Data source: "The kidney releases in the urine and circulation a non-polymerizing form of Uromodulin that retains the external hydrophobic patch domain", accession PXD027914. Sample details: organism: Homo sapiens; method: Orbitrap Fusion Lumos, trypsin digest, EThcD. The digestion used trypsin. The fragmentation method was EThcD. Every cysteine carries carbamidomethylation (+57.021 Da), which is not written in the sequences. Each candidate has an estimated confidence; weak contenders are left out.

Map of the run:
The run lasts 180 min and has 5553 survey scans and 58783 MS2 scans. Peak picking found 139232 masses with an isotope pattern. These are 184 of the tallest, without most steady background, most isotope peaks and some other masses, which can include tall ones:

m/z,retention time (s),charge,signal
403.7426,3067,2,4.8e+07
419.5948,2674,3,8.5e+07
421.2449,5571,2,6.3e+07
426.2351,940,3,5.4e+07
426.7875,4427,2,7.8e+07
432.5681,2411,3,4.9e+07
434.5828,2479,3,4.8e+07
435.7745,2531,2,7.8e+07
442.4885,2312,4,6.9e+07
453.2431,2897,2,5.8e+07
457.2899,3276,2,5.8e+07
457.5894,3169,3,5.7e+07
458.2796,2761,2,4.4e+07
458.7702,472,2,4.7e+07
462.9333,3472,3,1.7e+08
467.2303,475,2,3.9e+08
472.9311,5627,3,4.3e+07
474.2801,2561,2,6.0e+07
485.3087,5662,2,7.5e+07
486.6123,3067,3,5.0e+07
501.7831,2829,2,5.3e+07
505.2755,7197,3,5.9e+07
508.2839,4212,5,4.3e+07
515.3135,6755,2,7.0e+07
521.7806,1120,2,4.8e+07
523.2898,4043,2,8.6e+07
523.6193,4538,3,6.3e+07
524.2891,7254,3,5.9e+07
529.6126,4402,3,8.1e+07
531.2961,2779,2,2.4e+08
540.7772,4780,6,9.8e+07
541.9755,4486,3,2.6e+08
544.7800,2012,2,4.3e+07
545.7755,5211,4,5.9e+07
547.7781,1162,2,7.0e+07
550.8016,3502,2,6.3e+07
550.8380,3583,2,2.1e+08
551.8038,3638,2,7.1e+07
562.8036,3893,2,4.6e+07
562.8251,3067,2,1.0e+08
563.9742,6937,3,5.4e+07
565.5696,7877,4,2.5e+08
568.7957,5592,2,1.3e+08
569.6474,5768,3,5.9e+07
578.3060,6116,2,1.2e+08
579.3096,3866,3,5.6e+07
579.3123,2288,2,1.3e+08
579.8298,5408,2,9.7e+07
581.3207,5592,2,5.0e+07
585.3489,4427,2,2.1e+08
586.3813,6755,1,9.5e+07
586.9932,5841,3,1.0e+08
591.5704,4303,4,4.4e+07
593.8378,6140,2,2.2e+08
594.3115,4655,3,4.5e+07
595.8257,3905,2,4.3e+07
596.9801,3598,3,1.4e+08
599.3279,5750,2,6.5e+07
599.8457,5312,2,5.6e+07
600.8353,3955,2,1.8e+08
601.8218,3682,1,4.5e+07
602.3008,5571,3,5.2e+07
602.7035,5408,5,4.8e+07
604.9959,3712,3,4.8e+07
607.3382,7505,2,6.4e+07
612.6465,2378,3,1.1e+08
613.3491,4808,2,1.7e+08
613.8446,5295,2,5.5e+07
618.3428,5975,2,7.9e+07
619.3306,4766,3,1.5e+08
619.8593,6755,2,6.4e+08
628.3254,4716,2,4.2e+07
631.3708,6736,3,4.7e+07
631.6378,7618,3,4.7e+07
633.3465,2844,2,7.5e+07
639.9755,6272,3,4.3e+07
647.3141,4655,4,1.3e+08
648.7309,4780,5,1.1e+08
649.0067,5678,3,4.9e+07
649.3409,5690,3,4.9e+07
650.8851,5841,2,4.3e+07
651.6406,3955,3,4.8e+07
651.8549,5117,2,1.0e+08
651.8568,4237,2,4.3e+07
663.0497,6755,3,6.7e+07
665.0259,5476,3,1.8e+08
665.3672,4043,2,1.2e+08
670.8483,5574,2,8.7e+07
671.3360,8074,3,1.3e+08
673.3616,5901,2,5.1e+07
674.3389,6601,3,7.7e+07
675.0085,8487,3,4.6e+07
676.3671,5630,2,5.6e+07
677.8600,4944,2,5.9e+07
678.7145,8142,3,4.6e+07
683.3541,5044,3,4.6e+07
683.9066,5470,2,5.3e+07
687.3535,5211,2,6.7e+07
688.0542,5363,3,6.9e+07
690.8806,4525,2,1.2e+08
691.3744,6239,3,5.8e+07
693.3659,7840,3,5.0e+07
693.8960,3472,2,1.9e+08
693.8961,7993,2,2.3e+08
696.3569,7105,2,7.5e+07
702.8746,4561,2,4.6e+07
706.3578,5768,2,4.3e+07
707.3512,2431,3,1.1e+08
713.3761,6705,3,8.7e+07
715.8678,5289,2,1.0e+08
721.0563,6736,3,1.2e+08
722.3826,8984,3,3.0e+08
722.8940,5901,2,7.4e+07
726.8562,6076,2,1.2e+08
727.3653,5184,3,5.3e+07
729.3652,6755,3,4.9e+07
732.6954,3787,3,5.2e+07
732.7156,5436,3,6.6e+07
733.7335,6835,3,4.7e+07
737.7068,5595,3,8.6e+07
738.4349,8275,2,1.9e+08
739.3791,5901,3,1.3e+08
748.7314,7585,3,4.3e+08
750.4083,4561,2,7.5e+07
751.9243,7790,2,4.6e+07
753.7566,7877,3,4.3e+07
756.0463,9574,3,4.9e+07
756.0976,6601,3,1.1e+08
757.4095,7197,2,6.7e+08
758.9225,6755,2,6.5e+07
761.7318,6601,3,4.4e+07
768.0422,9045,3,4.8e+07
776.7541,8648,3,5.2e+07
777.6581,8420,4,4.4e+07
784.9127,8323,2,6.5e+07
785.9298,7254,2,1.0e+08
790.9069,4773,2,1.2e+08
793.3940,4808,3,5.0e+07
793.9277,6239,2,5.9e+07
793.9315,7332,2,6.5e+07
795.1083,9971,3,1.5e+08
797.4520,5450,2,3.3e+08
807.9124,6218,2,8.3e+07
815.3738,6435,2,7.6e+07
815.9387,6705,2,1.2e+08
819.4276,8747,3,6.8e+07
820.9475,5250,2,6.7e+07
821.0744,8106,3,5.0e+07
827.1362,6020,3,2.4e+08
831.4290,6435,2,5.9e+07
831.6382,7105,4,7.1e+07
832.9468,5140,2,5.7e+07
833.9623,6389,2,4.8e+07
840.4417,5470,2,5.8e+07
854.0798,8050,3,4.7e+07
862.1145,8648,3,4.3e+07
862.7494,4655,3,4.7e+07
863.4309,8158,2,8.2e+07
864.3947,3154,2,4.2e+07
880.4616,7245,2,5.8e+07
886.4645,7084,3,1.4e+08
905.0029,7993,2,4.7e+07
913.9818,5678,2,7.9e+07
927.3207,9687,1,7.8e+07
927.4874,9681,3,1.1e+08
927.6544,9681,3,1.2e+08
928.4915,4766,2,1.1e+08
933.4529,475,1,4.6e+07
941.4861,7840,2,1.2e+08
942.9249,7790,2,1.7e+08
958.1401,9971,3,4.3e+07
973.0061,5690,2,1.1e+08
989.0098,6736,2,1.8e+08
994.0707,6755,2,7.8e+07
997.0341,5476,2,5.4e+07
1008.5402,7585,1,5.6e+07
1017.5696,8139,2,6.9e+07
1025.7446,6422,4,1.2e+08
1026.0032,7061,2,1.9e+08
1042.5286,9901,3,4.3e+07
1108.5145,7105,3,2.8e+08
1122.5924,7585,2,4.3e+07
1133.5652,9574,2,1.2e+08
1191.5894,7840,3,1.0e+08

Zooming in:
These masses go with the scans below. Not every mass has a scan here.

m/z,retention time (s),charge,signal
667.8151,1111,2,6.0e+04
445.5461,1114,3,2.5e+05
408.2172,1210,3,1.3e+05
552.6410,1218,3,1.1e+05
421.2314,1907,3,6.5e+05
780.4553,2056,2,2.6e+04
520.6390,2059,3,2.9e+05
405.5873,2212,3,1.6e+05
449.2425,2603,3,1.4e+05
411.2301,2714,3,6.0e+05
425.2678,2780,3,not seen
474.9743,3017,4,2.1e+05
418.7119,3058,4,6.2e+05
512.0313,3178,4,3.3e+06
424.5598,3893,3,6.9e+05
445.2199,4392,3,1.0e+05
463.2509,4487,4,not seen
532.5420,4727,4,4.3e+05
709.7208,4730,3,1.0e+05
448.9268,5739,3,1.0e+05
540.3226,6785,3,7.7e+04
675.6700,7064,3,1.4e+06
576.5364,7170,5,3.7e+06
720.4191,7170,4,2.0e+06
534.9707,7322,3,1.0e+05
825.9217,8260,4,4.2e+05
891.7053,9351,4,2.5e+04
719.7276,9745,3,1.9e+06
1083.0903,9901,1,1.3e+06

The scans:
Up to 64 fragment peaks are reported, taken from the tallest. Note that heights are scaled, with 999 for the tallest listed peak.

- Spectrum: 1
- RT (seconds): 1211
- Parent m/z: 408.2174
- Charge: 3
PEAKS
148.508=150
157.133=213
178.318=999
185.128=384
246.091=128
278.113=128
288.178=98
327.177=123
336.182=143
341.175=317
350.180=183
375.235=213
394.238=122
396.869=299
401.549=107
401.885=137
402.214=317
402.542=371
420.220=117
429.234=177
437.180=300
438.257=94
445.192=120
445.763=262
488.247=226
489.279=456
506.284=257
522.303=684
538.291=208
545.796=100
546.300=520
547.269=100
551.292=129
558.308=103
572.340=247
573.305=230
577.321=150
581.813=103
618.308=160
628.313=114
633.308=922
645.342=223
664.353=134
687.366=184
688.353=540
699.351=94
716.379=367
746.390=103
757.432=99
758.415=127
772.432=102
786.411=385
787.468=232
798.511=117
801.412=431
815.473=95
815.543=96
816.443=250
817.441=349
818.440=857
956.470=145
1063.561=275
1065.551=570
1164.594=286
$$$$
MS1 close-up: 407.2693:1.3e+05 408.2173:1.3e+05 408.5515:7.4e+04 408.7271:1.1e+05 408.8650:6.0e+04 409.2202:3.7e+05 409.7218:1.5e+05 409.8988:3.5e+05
Fragment ions:
b2 246.091
z6^2+ 394.238
precursor-H2O^3+ 402.214
precursor-NH3^3+ 402.542
c4 437.180
y7^2+ 445.763
y8^2+ 489.279
z9^2+ 538.291
y9^2+ 546.300
z6 787.468
c9 1065.551
Top hit: MNSSRPYLVR (very likely)
Probable co-eluting peptide: NRGVNSAFTVR, 3+, precursor 407.56. Ions: y3 375.235, y4 522.303, b6 628.313, b7 699.351

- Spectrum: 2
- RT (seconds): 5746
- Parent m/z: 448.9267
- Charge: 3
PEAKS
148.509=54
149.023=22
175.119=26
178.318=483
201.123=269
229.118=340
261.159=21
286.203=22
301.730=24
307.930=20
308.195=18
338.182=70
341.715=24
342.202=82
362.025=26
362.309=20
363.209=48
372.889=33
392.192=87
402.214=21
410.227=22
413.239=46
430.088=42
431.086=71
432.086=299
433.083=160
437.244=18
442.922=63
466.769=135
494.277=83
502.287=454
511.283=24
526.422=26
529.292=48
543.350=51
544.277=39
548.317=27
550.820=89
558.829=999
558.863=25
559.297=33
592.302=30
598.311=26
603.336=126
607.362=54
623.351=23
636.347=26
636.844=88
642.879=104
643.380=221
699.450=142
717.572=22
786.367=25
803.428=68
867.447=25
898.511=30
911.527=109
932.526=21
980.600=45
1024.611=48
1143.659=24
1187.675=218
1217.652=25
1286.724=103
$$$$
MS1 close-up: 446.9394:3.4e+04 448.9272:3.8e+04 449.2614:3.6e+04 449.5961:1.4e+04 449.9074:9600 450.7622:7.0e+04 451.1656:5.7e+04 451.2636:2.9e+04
Fragment ions:
y1 175.119
a2 201.123
b2 229.118
y2 338.182
b6^2+ 341.715
b3 342.202
y9^3+ 372.889
z6^2+ 402.214
y6^2+ 410.227
b4 413.239
precursor-H2O^3+ 442.922
y7^2+ 466.769
z8^2+ 494.277
y8^2+ 502.287
c5 543.350
y4 548.317
z9^2+ 550.820
y9^2+ 558.829
z10^2+ 607.362
c6 699.450
z6 803.428
c8 911.527
y7 932.526
c9 1024.611
c10 1187.675
Top hit: DLLAIRDPLYR (toss-up) or DLLALRDPLYR (toss-up)
The sequence fits with Ile and with Leu.

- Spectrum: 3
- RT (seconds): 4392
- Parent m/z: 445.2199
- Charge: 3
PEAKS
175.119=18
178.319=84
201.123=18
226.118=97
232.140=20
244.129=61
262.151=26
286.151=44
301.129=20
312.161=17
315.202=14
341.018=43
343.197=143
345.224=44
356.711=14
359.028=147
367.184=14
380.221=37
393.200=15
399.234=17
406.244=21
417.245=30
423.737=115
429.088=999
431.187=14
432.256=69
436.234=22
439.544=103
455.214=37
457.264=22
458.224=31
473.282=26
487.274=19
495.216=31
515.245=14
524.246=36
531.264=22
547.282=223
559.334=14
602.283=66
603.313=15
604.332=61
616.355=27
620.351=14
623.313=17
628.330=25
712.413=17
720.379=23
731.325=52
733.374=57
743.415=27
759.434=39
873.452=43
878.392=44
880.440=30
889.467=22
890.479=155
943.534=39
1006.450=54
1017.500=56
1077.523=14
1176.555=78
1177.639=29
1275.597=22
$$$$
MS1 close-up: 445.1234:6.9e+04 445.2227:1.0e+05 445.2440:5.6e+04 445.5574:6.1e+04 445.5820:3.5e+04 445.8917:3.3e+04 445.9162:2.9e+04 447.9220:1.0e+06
Fragment ions:
y1 175.119
y2 232.140
b2 301.129
y3 345.224
b6^2+ 431.187
precursor-NH3^3+ 439.544
c3 455.214
z4 457.264
y4 473.282
b7^2+ 495.216
c4 602.283
z5 604.332
y5 620.351
c5 731.325
z6 733.374
c6 878.392
z7 880.440
c7 1006.450
z8 1017.500
c9 1176.555
Top hit: WNHFEFQLGR (very likely) or WNHFEFQIGR (long shot)
The sequence fits with Ile and with Leu.

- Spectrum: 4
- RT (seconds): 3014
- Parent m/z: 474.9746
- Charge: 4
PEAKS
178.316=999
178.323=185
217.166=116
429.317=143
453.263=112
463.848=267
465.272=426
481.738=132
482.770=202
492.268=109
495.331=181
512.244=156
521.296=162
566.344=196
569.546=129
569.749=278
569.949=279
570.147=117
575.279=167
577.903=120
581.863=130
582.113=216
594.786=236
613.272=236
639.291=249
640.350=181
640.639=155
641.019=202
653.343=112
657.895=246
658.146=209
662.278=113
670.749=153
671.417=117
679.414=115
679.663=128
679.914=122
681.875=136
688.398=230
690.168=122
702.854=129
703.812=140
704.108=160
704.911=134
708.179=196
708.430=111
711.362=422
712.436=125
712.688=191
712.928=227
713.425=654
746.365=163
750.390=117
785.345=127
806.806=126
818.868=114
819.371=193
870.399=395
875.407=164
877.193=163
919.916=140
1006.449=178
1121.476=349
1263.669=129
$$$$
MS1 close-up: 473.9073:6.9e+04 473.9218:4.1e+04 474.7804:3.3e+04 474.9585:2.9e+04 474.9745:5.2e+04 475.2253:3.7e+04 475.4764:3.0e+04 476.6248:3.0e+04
Fragment ions:
z4 492.268
z8^2+ 512.244
c10^2+ 639.291
c11^2+ 703.812
c6 746.365
c12^2+ 785.345
z13^2+ 818.868
z13^2+ isotope 819.371
c14^2+ 870.399
c7 875.407
c8 1006.449
c9 1121.476
Top hit: LMHPSYEMDREYAVR (near certain)

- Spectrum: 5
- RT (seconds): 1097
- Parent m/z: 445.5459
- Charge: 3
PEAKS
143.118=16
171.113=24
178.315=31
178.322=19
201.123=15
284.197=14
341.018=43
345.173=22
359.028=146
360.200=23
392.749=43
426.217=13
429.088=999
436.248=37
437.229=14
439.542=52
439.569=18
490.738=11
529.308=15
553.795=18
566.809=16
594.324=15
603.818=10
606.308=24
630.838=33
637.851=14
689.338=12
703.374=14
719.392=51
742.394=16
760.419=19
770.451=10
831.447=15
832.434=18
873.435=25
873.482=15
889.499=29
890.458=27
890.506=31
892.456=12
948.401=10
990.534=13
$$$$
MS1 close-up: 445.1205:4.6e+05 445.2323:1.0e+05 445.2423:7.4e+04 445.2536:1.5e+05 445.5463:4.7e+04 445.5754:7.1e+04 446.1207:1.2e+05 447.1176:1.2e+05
Fragment ions:
y7^2+ 426.217
precursor-H2O^3+ 439.542
y8^2+ 490.738
c9 948.401
Top hit: EGPAEDFANKEK (very likely)

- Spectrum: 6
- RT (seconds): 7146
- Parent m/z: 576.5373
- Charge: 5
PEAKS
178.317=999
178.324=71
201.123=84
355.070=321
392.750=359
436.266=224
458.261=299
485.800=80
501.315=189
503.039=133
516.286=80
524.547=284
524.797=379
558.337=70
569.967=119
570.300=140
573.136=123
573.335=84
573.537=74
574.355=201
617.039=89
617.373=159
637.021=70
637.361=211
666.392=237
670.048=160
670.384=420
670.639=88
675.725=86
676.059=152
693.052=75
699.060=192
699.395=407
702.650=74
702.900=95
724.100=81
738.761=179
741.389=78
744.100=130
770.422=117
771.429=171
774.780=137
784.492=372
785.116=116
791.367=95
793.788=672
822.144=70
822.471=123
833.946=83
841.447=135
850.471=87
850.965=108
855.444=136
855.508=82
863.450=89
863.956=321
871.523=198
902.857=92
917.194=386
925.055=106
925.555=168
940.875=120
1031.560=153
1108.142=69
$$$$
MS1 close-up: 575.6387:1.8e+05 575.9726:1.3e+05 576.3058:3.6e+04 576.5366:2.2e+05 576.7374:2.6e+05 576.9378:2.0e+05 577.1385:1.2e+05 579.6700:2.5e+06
Fragment ions:
b2 201.123
y8^2+ 392.750
y9^2+ 436.266
y10^2+ 485.800
z5 501.315
c9^2+ 516.286
z6 558.337
precursor-NH3^5+ 573.136
precursor-NH3^5+ isotope 573.335
precursor-NH3^5+ 2nd isotope 573.537
y6 574.355
z19^3+ 617.039
z19^3+ isotope 617.373
b18^3+ 637.021
c6 666.392
b19^3+ 670.048
c19^3+ 675.725
c19^3+ isotope 676.059
b20^3+ 699.060
b20^3+ isotope 699.395
z22^3+ 738.761
y22^3+ 744.100
c14^2+ 771.429
c22^3+ 774.780
y8 784.492
c23^3+ 793.788
z24^3+ 822.144
z24^3+ isotope 822.471
c16^2+ 850.471
c16^2+ isotope 850.965
z9 855.508
y9 871.523
c27^3+ 917.194
z19^2+ 925.055
z19^2+ isotope 925.555
c9 1031.560
Top hit: SLPTLHDLHRPLGSTGLLVSPLGLGTVK (toss-up) or SLPTLHDLHRPLGSTGILVSPLGLGTVK (toss-up)
The sequence fits with Ile and with Leu.

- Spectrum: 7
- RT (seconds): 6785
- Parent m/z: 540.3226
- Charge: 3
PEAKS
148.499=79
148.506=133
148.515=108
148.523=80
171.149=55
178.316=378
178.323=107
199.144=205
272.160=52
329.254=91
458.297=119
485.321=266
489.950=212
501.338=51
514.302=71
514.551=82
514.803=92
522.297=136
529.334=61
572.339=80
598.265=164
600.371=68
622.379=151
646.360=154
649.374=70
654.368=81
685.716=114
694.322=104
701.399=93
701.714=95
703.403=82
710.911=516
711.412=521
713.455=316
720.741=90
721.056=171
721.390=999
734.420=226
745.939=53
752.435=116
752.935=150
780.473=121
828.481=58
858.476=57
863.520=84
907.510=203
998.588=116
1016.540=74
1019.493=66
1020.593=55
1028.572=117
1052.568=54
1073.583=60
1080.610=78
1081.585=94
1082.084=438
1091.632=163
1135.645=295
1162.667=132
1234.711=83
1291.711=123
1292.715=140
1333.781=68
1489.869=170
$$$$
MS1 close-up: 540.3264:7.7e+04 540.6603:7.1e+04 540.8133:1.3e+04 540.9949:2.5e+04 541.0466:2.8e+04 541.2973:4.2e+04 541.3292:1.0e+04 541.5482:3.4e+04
Fragment ions:
a2 171.149
b2 199.144
c3 329.254
c4 458.297
z5 485.321
y5 501.338
c5 529.334
c6 600.371
z6 622.379
z13^2+ 646.360
y13^2+ 654.368
y14^2+ 710.911
y14^2+ isotope 711.412
c7 713.455
z15^2+ 752.435
z15^2+ isotope 752.935
c8 828.481
z9 907.510
c10 998.588
z10 1020.593
z11 1091.632
c11 1135.645
z12 1162.667
c12 1234.711
z13 1291.711
z13+H 1292.715
c13 1333.781
c15 1489.869
Top hit: VVIEAALDLGHVVVGK (near certain)

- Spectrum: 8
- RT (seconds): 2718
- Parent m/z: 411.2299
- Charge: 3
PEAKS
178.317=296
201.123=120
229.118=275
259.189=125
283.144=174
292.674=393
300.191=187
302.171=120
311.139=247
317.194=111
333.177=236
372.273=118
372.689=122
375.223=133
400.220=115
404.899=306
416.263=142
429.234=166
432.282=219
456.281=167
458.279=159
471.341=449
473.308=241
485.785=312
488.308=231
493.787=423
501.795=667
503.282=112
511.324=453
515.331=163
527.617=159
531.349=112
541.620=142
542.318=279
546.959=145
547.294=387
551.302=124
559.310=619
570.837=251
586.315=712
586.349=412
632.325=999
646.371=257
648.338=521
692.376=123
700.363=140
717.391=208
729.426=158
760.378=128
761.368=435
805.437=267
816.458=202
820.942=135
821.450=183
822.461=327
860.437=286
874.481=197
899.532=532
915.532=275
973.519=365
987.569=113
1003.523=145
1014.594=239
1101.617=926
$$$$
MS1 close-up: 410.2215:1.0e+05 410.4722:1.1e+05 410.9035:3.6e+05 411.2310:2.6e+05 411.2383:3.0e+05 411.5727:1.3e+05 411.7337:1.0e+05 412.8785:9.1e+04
Fragment ions:
b5^2+ 292.674
b6^2+ 372.689
y3 375.223
b7^2+ 429.234
b4 456.281
c4 473.308
y4 488.308
z5 632.325
y5 648.338
z6 760.378
c7 874.481
c8 1003.523
Top hit: KIDVQCLEVK (very likely)

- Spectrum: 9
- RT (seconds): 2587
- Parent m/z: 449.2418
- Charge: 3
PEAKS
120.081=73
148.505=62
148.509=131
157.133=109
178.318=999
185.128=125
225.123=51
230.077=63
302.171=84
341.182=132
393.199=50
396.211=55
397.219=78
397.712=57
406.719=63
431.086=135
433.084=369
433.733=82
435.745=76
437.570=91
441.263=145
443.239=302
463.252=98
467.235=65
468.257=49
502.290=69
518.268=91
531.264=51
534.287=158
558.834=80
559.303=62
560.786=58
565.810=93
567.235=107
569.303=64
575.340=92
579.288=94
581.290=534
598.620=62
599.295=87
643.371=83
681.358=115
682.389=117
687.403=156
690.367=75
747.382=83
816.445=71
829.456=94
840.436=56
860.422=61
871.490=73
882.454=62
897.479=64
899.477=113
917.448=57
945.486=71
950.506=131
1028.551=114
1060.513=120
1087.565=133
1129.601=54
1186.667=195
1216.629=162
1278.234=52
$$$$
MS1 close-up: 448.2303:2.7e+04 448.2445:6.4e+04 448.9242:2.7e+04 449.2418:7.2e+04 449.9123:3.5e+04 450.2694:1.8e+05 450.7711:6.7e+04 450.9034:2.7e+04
Fragment ions:
immonium F 120.081
b2-H2O 225.123
y6^2+ 341.182
c3-H 396.211
c3 397.219
b7-H2O^2+ 397.712
b7^2+ 406.719
precursor-H2O^3+ 443.239
y4 463.252
c4 468.257
z5 518.268
y5 534.287
c5 569.303
y6 681.358
c6 682.389
c7 829.456
z9 950.506
c9 1028.551
z10 1087.565
c10 1129.601
c11 1216.629
Top hit: ELHATLFAQTSK (near certain)

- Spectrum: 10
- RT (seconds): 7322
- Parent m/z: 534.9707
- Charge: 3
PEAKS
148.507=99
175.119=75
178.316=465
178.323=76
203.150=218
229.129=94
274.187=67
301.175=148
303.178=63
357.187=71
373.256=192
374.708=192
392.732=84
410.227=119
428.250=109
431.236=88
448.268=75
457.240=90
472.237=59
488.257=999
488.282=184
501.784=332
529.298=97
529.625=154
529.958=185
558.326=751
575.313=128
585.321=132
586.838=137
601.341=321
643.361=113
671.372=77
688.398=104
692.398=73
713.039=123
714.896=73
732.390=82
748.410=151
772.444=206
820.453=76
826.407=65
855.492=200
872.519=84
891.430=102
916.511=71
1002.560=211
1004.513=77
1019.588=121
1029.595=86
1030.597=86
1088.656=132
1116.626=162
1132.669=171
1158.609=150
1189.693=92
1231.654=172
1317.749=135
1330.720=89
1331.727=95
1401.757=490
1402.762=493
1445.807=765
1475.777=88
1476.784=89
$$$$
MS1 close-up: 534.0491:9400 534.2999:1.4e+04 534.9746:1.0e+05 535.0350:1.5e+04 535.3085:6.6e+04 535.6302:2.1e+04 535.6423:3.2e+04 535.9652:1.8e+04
Fragment ions:
y1 175.119
c2 203.150
c3 274.187
y5^2+ 301.175
y2 303.178
c4 373.256
y6^2+ 374.708
b8^2+ 392.732
y7^2+ 410.227
b9^2+ 428.250
y3 431.236
z4 472.237
y4 488.257
c5 488.282
b10^2+ 501.784
precursor-NH3^3+ 529.298
b11^2+ 558.326
c6 575.313
z5 585.321
b12^2+ 586.838
y5 601.341
b7 671.372
c7 688.398
b14^2+ 714.896
z6 732.390
y6 748.410
b9 855.492
c9 872.519
z8 916.511
b10 1002.560
c10 1019.588
z9 1029.595
z9+H 1030.597
z10 1116.626
c12 1189.693
z11 1231.654
c13 1317.749
z12 1330.720
z12+H 1331.727
z13 1401.757
z13+H 1402.762
c14 1445.807
Top hit: KGAVDSLLAFIGQQR (likely) or KGAVDSLLAFLGQQR (long shot)
The sequence fits with Ile and with Leu.

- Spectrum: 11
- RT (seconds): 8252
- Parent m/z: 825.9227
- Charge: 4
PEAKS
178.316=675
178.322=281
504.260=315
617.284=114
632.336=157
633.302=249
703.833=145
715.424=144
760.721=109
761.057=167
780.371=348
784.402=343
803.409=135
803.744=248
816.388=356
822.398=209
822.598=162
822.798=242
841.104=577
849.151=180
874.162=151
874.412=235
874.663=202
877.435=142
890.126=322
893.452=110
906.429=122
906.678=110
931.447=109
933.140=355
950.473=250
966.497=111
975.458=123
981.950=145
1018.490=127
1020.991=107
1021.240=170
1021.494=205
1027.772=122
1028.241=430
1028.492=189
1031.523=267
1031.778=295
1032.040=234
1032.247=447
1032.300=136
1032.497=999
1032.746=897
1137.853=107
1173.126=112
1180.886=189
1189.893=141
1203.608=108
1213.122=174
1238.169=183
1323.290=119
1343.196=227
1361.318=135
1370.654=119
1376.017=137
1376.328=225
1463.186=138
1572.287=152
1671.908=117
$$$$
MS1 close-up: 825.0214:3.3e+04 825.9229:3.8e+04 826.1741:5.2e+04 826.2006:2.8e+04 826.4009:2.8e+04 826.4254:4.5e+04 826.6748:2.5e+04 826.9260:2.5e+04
Fragment ions:
y4 504.260
z5 617.284
y5 633.302
c13^2+ 703.833
b22^3+ 760.721
b22^3+ isotope 761.057
y6 780.371
b23^3+ 784.402
b24^3+ 803.409
b24^3+ isotope 803.744
c16^2+ 816.388
b25^3+ 841.104
z7 877.435
b26^3+ 890.126
y7 893.452
b27^3+ 933.140
y8 950.473
c10 1018.490
c24^2+ 1213.122
c26^2+ 1343.196
c30^2+ 1572.287
z15+H 1671.908
Top hit: LGDNTCAVAVHNHGPAIPQTLLAGLFEPMTR (very likely)

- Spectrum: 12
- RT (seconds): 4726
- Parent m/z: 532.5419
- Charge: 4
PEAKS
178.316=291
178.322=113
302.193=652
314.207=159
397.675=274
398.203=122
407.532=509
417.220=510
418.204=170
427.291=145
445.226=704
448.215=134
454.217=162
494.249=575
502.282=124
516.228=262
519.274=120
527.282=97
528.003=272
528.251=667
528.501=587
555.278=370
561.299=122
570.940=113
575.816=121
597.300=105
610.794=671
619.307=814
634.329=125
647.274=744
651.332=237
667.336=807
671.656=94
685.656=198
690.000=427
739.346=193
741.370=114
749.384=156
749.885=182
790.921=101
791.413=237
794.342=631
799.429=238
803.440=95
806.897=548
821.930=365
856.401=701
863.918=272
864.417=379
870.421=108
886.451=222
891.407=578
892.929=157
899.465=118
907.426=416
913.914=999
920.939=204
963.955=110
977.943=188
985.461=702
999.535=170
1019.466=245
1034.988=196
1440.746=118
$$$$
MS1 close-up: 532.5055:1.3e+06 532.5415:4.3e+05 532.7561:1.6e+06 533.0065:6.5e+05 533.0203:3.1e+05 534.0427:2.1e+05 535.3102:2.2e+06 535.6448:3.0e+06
Fragment ions:
b3 314.207
y16^3+ 634.329
c14^2+ 821.930
c15^2+ 886.451
z15^2+ 899.465
c17^2+ 999.535
Top hit: ILSEPHASLTEQYRELLK (very likely)
Probable co-eluting peptide: RQDHPDVPFQLFDNGGER, 4+, precursor 532.51. Ions: y4 418.204, y6 647.274, y7 794.342, y8 907.426

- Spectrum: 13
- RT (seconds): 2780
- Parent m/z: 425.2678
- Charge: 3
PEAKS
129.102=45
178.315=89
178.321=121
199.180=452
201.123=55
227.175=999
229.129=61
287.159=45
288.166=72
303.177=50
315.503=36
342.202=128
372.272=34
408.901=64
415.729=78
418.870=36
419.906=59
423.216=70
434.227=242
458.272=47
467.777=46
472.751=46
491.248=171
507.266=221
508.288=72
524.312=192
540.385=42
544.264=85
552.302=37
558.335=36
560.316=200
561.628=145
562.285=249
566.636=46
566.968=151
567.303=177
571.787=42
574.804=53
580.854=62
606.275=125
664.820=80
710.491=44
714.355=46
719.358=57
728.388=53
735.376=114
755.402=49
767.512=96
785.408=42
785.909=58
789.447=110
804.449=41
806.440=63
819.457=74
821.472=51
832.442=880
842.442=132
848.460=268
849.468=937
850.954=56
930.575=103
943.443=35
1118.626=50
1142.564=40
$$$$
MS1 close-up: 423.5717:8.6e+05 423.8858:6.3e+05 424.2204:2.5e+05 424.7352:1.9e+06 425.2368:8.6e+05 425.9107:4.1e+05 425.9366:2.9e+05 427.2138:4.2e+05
Fragment ions:
y1-H2O 129.102
a2 199.180
b2 227.175
z4 508.288
y4 524.312
c5 540.385
y11^2+ 580.854
c7 710.491
c8 767.512
c9 930.575
Top hit: ILAKPVAGYTLK (very likely)

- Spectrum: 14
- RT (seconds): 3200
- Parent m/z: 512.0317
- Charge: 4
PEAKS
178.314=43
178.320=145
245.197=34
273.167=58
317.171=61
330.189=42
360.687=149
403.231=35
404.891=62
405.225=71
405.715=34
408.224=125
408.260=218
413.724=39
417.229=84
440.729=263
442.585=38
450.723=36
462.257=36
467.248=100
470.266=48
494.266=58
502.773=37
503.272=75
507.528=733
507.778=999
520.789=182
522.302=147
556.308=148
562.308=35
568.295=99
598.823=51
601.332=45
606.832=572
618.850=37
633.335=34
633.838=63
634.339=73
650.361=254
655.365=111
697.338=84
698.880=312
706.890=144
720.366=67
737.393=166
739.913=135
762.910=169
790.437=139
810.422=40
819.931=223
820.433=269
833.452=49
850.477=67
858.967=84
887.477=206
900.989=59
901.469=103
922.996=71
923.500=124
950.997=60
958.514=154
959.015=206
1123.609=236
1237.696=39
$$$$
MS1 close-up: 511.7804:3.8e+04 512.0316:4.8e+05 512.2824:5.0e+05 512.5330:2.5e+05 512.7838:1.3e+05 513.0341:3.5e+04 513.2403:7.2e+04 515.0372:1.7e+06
Fragment ions:
c2 245.197
z3 273.167
b5^2+ 317.171
z4 330.189
b6^2+ 360.687
y12^3+ 404.891
y12^3+ isotope 405.225
z8^2+ 405.715
b7-H2O^2+ 408.224
c3 408.260
y8^2+ 413.724
b7^2+ 417.229
y13^3+ 442.585
z9^2+ 462.257
z5 467.248
y9^2+ 470.266
b9-H2O^2+ 494.266
b9^2+ 503.272
precursor-H2O^4+ 507.528
precursor-NH3^4+ 507.778
y10^2+ 520.789
c4 522.302
y11^2+ 556.308
c10^2+ 562.308
z6 568.295
z12^2+ 598.823
b11-H2O^2+ 601.332
y12^2+ 606.832
c11^2+ 618.850
b5 633.335
z18^3+ 634.339
c5 650.361
z13^2+ 655.365
z7 697.338
z14^2+ 698.880
y14^2+ 706.890
b6 720.366
c6 737.393
c13^2+ 739.913
z15^2+ 762.910
c14^2+ 790.437
z8 810.422
z16^2+ 819.931
z16^2+ isotope 820.433
b7 833.452
c7 850.477
c15^2+ 858.967
c16^2+ 887.477
z17^2+ 901.469
c17^2+ 922.996
z9 923.500
z18^2+ 950.997
c18^2+ 958.514
c18^2+ isotope 959.015
c10 1123.609
Top hit: KVYNQSLTATLIETHGAAK (near certain)

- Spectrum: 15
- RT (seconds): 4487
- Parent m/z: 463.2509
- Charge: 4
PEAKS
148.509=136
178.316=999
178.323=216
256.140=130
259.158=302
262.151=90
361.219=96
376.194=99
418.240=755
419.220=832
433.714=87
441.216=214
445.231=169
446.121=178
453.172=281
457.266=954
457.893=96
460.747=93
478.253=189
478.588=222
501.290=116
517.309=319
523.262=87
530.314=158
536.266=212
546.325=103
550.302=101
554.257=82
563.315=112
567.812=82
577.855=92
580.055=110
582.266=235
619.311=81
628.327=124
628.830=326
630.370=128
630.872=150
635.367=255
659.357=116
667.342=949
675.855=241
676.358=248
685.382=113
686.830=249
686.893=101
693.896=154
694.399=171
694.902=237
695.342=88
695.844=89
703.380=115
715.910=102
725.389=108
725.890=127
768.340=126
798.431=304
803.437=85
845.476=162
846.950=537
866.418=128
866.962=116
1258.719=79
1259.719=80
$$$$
Fragment ions:
c2 256.140
y5^2+ 259.158
y2 262.151
y3 361.219
y4 418.240
b11^3+ 445.231
b12^3+ 478.253
b12^3+ isotope 478.588
z5 501.290
y5 517.309
b9^2+ 554.257
z11^2+ 577.855
c4 582.266
c10^2+ 619.311
z12^2+ 635.367
b11^2+ 667.342
c11^2+ 675.855
c11^2+ isotope 676.358
y13-H2O^2+ 715.910
c12^2+ 725.389
c12^2+ isotope 725.890
z14^2+ 798.431
c14^2+ 803.437
c15^2+ 846.950
z15^2+ 866.962
Top hit: THYYDKADLILVGVSR (near certain)

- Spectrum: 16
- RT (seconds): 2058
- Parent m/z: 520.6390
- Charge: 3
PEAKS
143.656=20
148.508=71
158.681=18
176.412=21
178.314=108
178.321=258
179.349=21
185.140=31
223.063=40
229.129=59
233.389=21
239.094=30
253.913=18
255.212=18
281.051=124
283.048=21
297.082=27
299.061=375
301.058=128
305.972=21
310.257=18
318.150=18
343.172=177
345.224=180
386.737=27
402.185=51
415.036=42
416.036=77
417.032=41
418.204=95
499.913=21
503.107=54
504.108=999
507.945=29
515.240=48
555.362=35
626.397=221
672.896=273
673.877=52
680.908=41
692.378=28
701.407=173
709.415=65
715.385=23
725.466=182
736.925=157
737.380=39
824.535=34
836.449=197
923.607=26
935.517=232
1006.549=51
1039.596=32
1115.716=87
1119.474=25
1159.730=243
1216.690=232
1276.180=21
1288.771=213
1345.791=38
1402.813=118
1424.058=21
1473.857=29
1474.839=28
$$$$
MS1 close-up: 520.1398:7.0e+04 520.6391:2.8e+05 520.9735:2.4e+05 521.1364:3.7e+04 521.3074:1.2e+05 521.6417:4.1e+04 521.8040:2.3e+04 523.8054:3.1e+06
Fragment ions:
c4 345.224
z3 402.185
y3 418.204
c6 555.362
c7 626.397
z12^2+ 672.896
y12^2+ 680.908
z13^2+ 701.407
y13^2+ 709.415
c8 725.466
z14^2+ 736.925
z6 737.380
c9 824.535
z7 836.449
c10 923.607
z8 935.517
z9 1006.549
c12 1159.730
z11 1216.690
c13 1288.771
z12+H 1345.791
c14 1402.813
z14+H 1473.857
Top hit: AAGKLPAVVVVHENR (near certain)

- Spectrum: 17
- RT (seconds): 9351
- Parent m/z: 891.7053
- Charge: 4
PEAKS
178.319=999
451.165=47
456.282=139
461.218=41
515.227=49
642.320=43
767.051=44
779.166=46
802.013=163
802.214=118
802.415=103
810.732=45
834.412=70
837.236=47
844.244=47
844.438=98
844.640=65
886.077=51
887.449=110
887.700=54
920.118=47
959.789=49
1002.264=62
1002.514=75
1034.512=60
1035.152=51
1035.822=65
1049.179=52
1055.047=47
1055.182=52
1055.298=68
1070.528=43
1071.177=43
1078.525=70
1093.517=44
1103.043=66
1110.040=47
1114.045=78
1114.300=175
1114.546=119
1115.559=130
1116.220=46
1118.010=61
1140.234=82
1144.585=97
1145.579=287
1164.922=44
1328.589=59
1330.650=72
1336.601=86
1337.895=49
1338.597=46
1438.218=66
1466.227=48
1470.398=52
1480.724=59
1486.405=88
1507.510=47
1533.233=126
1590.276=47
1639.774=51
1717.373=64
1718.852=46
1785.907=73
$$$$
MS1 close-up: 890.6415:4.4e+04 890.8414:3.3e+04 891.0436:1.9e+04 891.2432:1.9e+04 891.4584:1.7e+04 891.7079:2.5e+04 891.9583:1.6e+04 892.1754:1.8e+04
Fragment ions: nothing assigned
Top hit: unknown

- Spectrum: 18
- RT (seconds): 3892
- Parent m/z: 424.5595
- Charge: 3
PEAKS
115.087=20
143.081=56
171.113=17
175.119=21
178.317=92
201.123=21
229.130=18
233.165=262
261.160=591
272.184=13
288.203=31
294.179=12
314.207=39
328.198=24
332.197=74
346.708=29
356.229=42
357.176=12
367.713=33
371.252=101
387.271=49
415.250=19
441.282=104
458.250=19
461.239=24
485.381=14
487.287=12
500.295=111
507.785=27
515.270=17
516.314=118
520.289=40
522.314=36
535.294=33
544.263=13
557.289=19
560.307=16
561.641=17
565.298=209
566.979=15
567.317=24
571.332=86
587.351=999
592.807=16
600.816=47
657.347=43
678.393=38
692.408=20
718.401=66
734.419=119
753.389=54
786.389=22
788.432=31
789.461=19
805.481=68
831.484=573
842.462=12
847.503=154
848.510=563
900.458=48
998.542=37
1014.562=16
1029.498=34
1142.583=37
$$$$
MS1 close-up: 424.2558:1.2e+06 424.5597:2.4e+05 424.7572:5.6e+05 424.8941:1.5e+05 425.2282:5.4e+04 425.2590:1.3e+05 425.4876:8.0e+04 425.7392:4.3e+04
Fragment ions:
a2 115.087
b2 143.081
b4 357.176
y7^2+ 458.250
c5 487.287
y8^2+ 507.785
z4 520.289
z9^2+ 557.289
y9^2+ 565.298
z10^2+ 592.807
y10^2+ 600.816
z5 657.347
c7 753.389
z6 786.389
c8 900.458
z8 998.542
y8 1014.562
c9 1029.498
c10 1142.583
Top hit: AADVLEHFELK (toss-up) or AADVIEHFELK (toss-up)
The sequence fits with Ile and with Leu.
Probable co-eluting peptide: LFAEVLR, 2+, precursor 424.26. Ions: y1 175.119, b2 261.160, y2 288.203, b3 332.197, y3 387.271, b4 461.239, y4 516.314, b5 560.307, y5 587.351, y6 734.419

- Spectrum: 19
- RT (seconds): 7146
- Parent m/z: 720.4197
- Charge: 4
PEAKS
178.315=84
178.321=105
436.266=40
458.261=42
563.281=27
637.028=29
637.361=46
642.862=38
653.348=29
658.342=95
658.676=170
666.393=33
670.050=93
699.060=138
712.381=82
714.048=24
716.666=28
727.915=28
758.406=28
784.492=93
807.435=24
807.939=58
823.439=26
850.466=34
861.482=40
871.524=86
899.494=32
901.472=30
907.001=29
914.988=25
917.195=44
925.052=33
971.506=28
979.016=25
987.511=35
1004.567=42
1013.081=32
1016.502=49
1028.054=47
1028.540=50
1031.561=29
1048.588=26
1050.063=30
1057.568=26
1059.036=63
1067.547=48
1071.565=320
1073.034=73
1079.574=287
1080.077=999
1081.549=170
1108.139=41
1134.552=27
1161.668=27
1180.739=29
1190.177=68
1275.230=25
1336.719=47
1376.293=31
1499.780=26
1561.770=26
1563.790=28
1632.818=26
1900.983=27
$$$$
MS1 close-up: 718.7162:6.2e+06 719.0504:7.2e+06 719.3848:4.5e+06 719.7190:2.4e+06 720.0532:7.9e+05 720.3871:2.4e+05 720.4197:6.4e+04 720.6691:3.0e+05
Fragment ions:
y9^2+ 436.266
b18^3+ 637.028
b18^3+ isotope 637.361
c11^2+ 642.862
c6 666.393
b19^3+ 670.050
b20^3+ 699.060
c13^2+ 727.915
y8 784.492
c16^2+ 850.466
y9 871.524
c17^2+ 907.001
c27^3+ 917.195
z19^2+ 925.052
b19^2+ 1004.567
c19^2+ 1013.081
c9 1031.561
c22^2+ 1161.668
z12 1180.739
c23^2+ 1190.177
c25^2+ 1275.230
Top hit: SLPTLHDLHRPLGSTGLLVSPLGLGTVK (toss-up) or SLPTLHDLHRPLGSTGILVSPLGLGTVK (toss-up)
The sequence fits with Ile and with Leu.

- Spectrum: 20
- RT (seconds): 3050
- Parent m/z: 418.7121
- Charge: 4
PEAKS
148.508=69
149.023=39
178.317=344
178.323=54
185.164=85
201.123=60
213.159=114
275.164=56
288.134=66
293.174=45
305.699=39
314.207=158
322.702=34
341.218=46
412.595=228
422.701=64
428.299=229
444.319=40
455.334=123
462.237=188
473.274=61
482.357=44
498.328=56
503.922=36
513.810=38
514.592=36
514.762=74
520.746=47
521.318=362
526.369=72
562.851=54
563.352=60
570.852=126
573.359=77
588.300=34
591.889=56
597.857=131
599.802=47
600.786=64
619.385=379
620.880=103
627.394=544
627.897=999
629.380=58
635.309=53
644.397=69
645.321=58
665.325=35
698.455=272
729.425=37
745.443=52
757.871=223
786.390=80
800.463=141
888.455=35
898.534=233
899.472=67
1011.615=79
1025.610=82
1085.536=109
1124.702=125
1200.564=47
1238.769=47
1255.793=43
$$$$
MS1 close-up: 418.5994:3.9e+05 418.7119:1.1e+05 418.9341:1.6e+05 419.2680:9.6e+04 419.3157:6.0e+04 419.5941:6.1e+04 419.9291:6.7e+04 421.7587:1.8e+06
Fragment ions:
b2 288.134
y12^3+ 462.237
z3 473.274
c9^2+ 514.762
z4 588.300
y10^2+ 599.802
c11^2+ 600.786
z11^2+ 635.309
z5 645.321
c13^2+ 757.871
c7 786.390
z7+H 888.455
c8 899.472
c10 1085.536
c11 1200.564
Top hit: TWVSASHLEGDKWR (near certain)

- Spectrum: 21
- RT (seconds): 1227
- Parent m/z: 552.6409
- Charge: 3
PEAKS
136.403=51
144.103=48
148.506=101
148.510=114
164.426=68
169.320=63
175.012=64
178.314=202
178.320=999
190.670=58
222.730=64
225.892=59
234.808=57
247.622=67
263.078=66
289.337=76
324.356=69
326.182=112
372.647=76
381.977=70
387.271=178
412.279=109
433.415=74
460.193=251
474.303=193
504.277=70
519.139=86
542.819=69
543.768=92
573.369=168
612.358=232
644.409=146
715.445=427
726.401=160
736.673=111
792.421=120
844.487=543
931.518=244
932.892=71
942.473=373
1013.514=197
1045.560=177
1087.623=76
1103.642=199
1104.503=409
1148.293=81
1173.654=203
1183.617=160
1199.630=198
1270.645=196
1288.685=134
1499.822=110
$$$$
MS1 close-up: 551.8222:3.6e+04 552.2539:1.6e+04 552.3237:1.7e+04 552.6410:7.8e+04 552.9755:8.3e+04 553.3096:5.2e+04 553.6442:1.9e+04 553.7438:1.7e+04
Fragment ions:
c3 387.271
c4 474.303
c5 573.369
z5 612.358
c6 644.409
c7 715.445
z6 726.401
c8 844.487
c9 931.518
z8 942.473
z9 1013.514
c10 1045.560
c11 1173.654
z11 1183.617
y11 1199.630
z12 1270.645
c12 1288.685
Top hit: KLQSVAAESNKDLPR (near certain)

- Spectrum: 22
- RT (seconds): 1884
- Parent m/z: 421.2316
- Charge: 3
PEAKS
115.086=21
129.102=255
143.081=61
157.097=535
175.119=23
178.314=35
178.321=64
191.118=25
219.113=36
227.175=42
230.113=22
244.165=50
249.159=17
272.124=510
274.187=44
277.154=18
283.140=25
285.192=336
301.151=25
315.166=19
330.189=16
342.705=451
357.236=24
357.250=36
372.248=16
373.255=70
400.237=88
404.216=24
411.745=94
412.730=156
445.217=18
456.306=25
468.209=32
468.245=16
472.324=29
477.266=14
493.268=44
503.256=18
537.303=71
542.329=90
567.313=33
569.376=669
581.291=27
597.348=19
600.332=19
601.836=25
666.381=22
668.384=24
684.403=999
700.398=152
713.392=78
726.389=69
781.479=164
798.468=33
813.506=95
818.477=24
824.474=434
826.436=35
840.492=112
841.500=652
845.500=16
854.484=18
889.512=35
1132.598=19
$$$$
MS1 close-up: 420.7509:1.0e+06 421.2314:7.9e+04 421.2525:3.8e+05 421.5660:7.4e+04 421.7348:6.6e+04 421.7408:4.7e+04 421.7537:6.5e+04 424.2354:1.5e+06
Fragment ions:
y1-H2O 129.102
a2 249.159
b2 277.154
y6^2+ 315.166
z4 445.217
y9^2+ 493.268
c4 537.303
b6-NH3 713.392
z7 726.389
c7 818.477
z8 854.484
c8 889.512
c10 1132.598
Top hit: YLDKLPAADQK (very likely)
Probable co-eluting peptide: GVDPVVVR, 2+, precursor 420.75. Ions: b2 157.097, y1 175.119, b3 272.124, y2 274.187, y3 373.255, b5 468.245, y4 472.324, b6 567.313, y5 569.376, b7 666.381, y6 684.403

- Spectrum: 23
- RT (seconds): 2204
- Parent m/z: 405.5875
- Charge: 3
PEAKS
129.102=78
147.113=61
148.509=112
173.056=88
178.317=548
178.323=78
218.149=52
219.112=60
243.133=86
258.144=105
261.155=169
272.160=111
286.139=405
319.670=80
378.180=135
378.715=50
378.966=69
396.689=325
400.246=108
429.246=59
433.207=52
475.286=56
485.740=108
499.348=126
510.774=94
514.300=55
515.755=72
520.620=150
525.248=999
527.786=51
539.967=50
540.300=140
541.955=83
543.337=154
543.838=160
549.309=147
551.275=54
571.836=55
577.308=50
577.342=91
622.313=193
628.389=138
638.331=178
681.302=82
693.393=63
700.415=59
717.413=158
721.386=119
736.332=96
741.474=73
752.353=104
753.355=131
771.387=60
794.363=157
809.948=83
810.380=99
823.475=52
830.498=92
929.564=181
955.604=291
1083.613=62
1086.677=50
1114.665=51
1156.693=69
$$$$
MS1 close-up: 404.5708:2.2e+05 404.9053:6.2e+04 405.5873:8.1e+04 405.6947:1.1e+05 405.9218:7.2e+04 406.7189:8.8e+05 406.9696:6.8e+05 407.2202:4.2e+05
Fragment ions:
y1-H2O 129.102
y1 147.113
c2 261.155
c4 475.286
z4 499.348
c9^2+ 543.337
c9^2+ isotope 543.838
z5 628.389
c6 717.413
z6 741.474
c7 830.498
c8 929.564
z8 955.604
Top hit: KDTILEIVRK (near certain)
Probable co-eluting peptide: DGLFCAK, 2+, precursor 405.69. Ions: b2 173.056, y2 218.149, b3 286.139, y3 378.180, b4 433.207, y4 525.248, y5 638.331

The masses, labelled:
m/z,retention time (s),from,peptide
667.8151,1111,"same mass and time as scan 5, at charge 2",EGPAEDFANKEK
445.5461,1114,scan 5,EGPAEDFANKEK
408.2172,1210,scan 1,MNSSRPYLVR
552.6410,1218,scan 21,KLQSVAAESNKDLPR
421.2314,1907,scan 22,YLDKLPAADQK
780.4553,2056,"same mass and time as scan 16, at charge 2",AAGKLPAVVVVHENR
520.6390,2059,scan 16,AAGKLPAVVVVHENR
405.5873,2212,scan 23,KDTILEIVRK
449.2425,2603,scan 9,ELHATLFAQTSK
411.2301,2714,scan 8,KIDVQCLEVK
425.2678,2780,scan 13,ILAKPVAGYTLK
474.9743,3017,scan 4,LMHPSYEMDREYAVR
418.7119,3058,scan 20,TWVSASHLEGDKWR
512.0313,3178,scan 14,KVYNQSLTATLIETHGAAK
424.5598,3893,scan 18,AADVLEHFELK (I or L uncertain)
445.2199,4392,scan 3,WNHFEFQLGR
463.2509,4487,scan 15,THYYDKADLILVGVSR
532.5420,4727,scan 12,ILSEPHASLTEQYRELLK
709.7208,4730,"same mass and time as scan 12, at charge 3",ILSEPHASLTEQYRELLK
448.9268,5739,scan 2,DLLAIRDPLYR (I or L uncertain)
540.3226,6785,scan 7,VVIEAALDLGHVVVGK
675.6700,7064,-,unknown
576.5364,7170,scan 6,SLPTLHDLHRPLGSTGLLVSPLGLGTVK (I or L uncertain)
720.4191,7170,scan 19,SLPTLHDLHRPLGSTGLLVSPLGLGTVK (I or L uncertain)
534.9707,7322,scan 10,KGAVDSLLAFIGQQR (I or L uncertain)
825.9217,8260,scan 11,LGDNTCAVAVHNHGPAIPQTLLAGLFEPMTR
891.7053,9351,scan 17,unknown
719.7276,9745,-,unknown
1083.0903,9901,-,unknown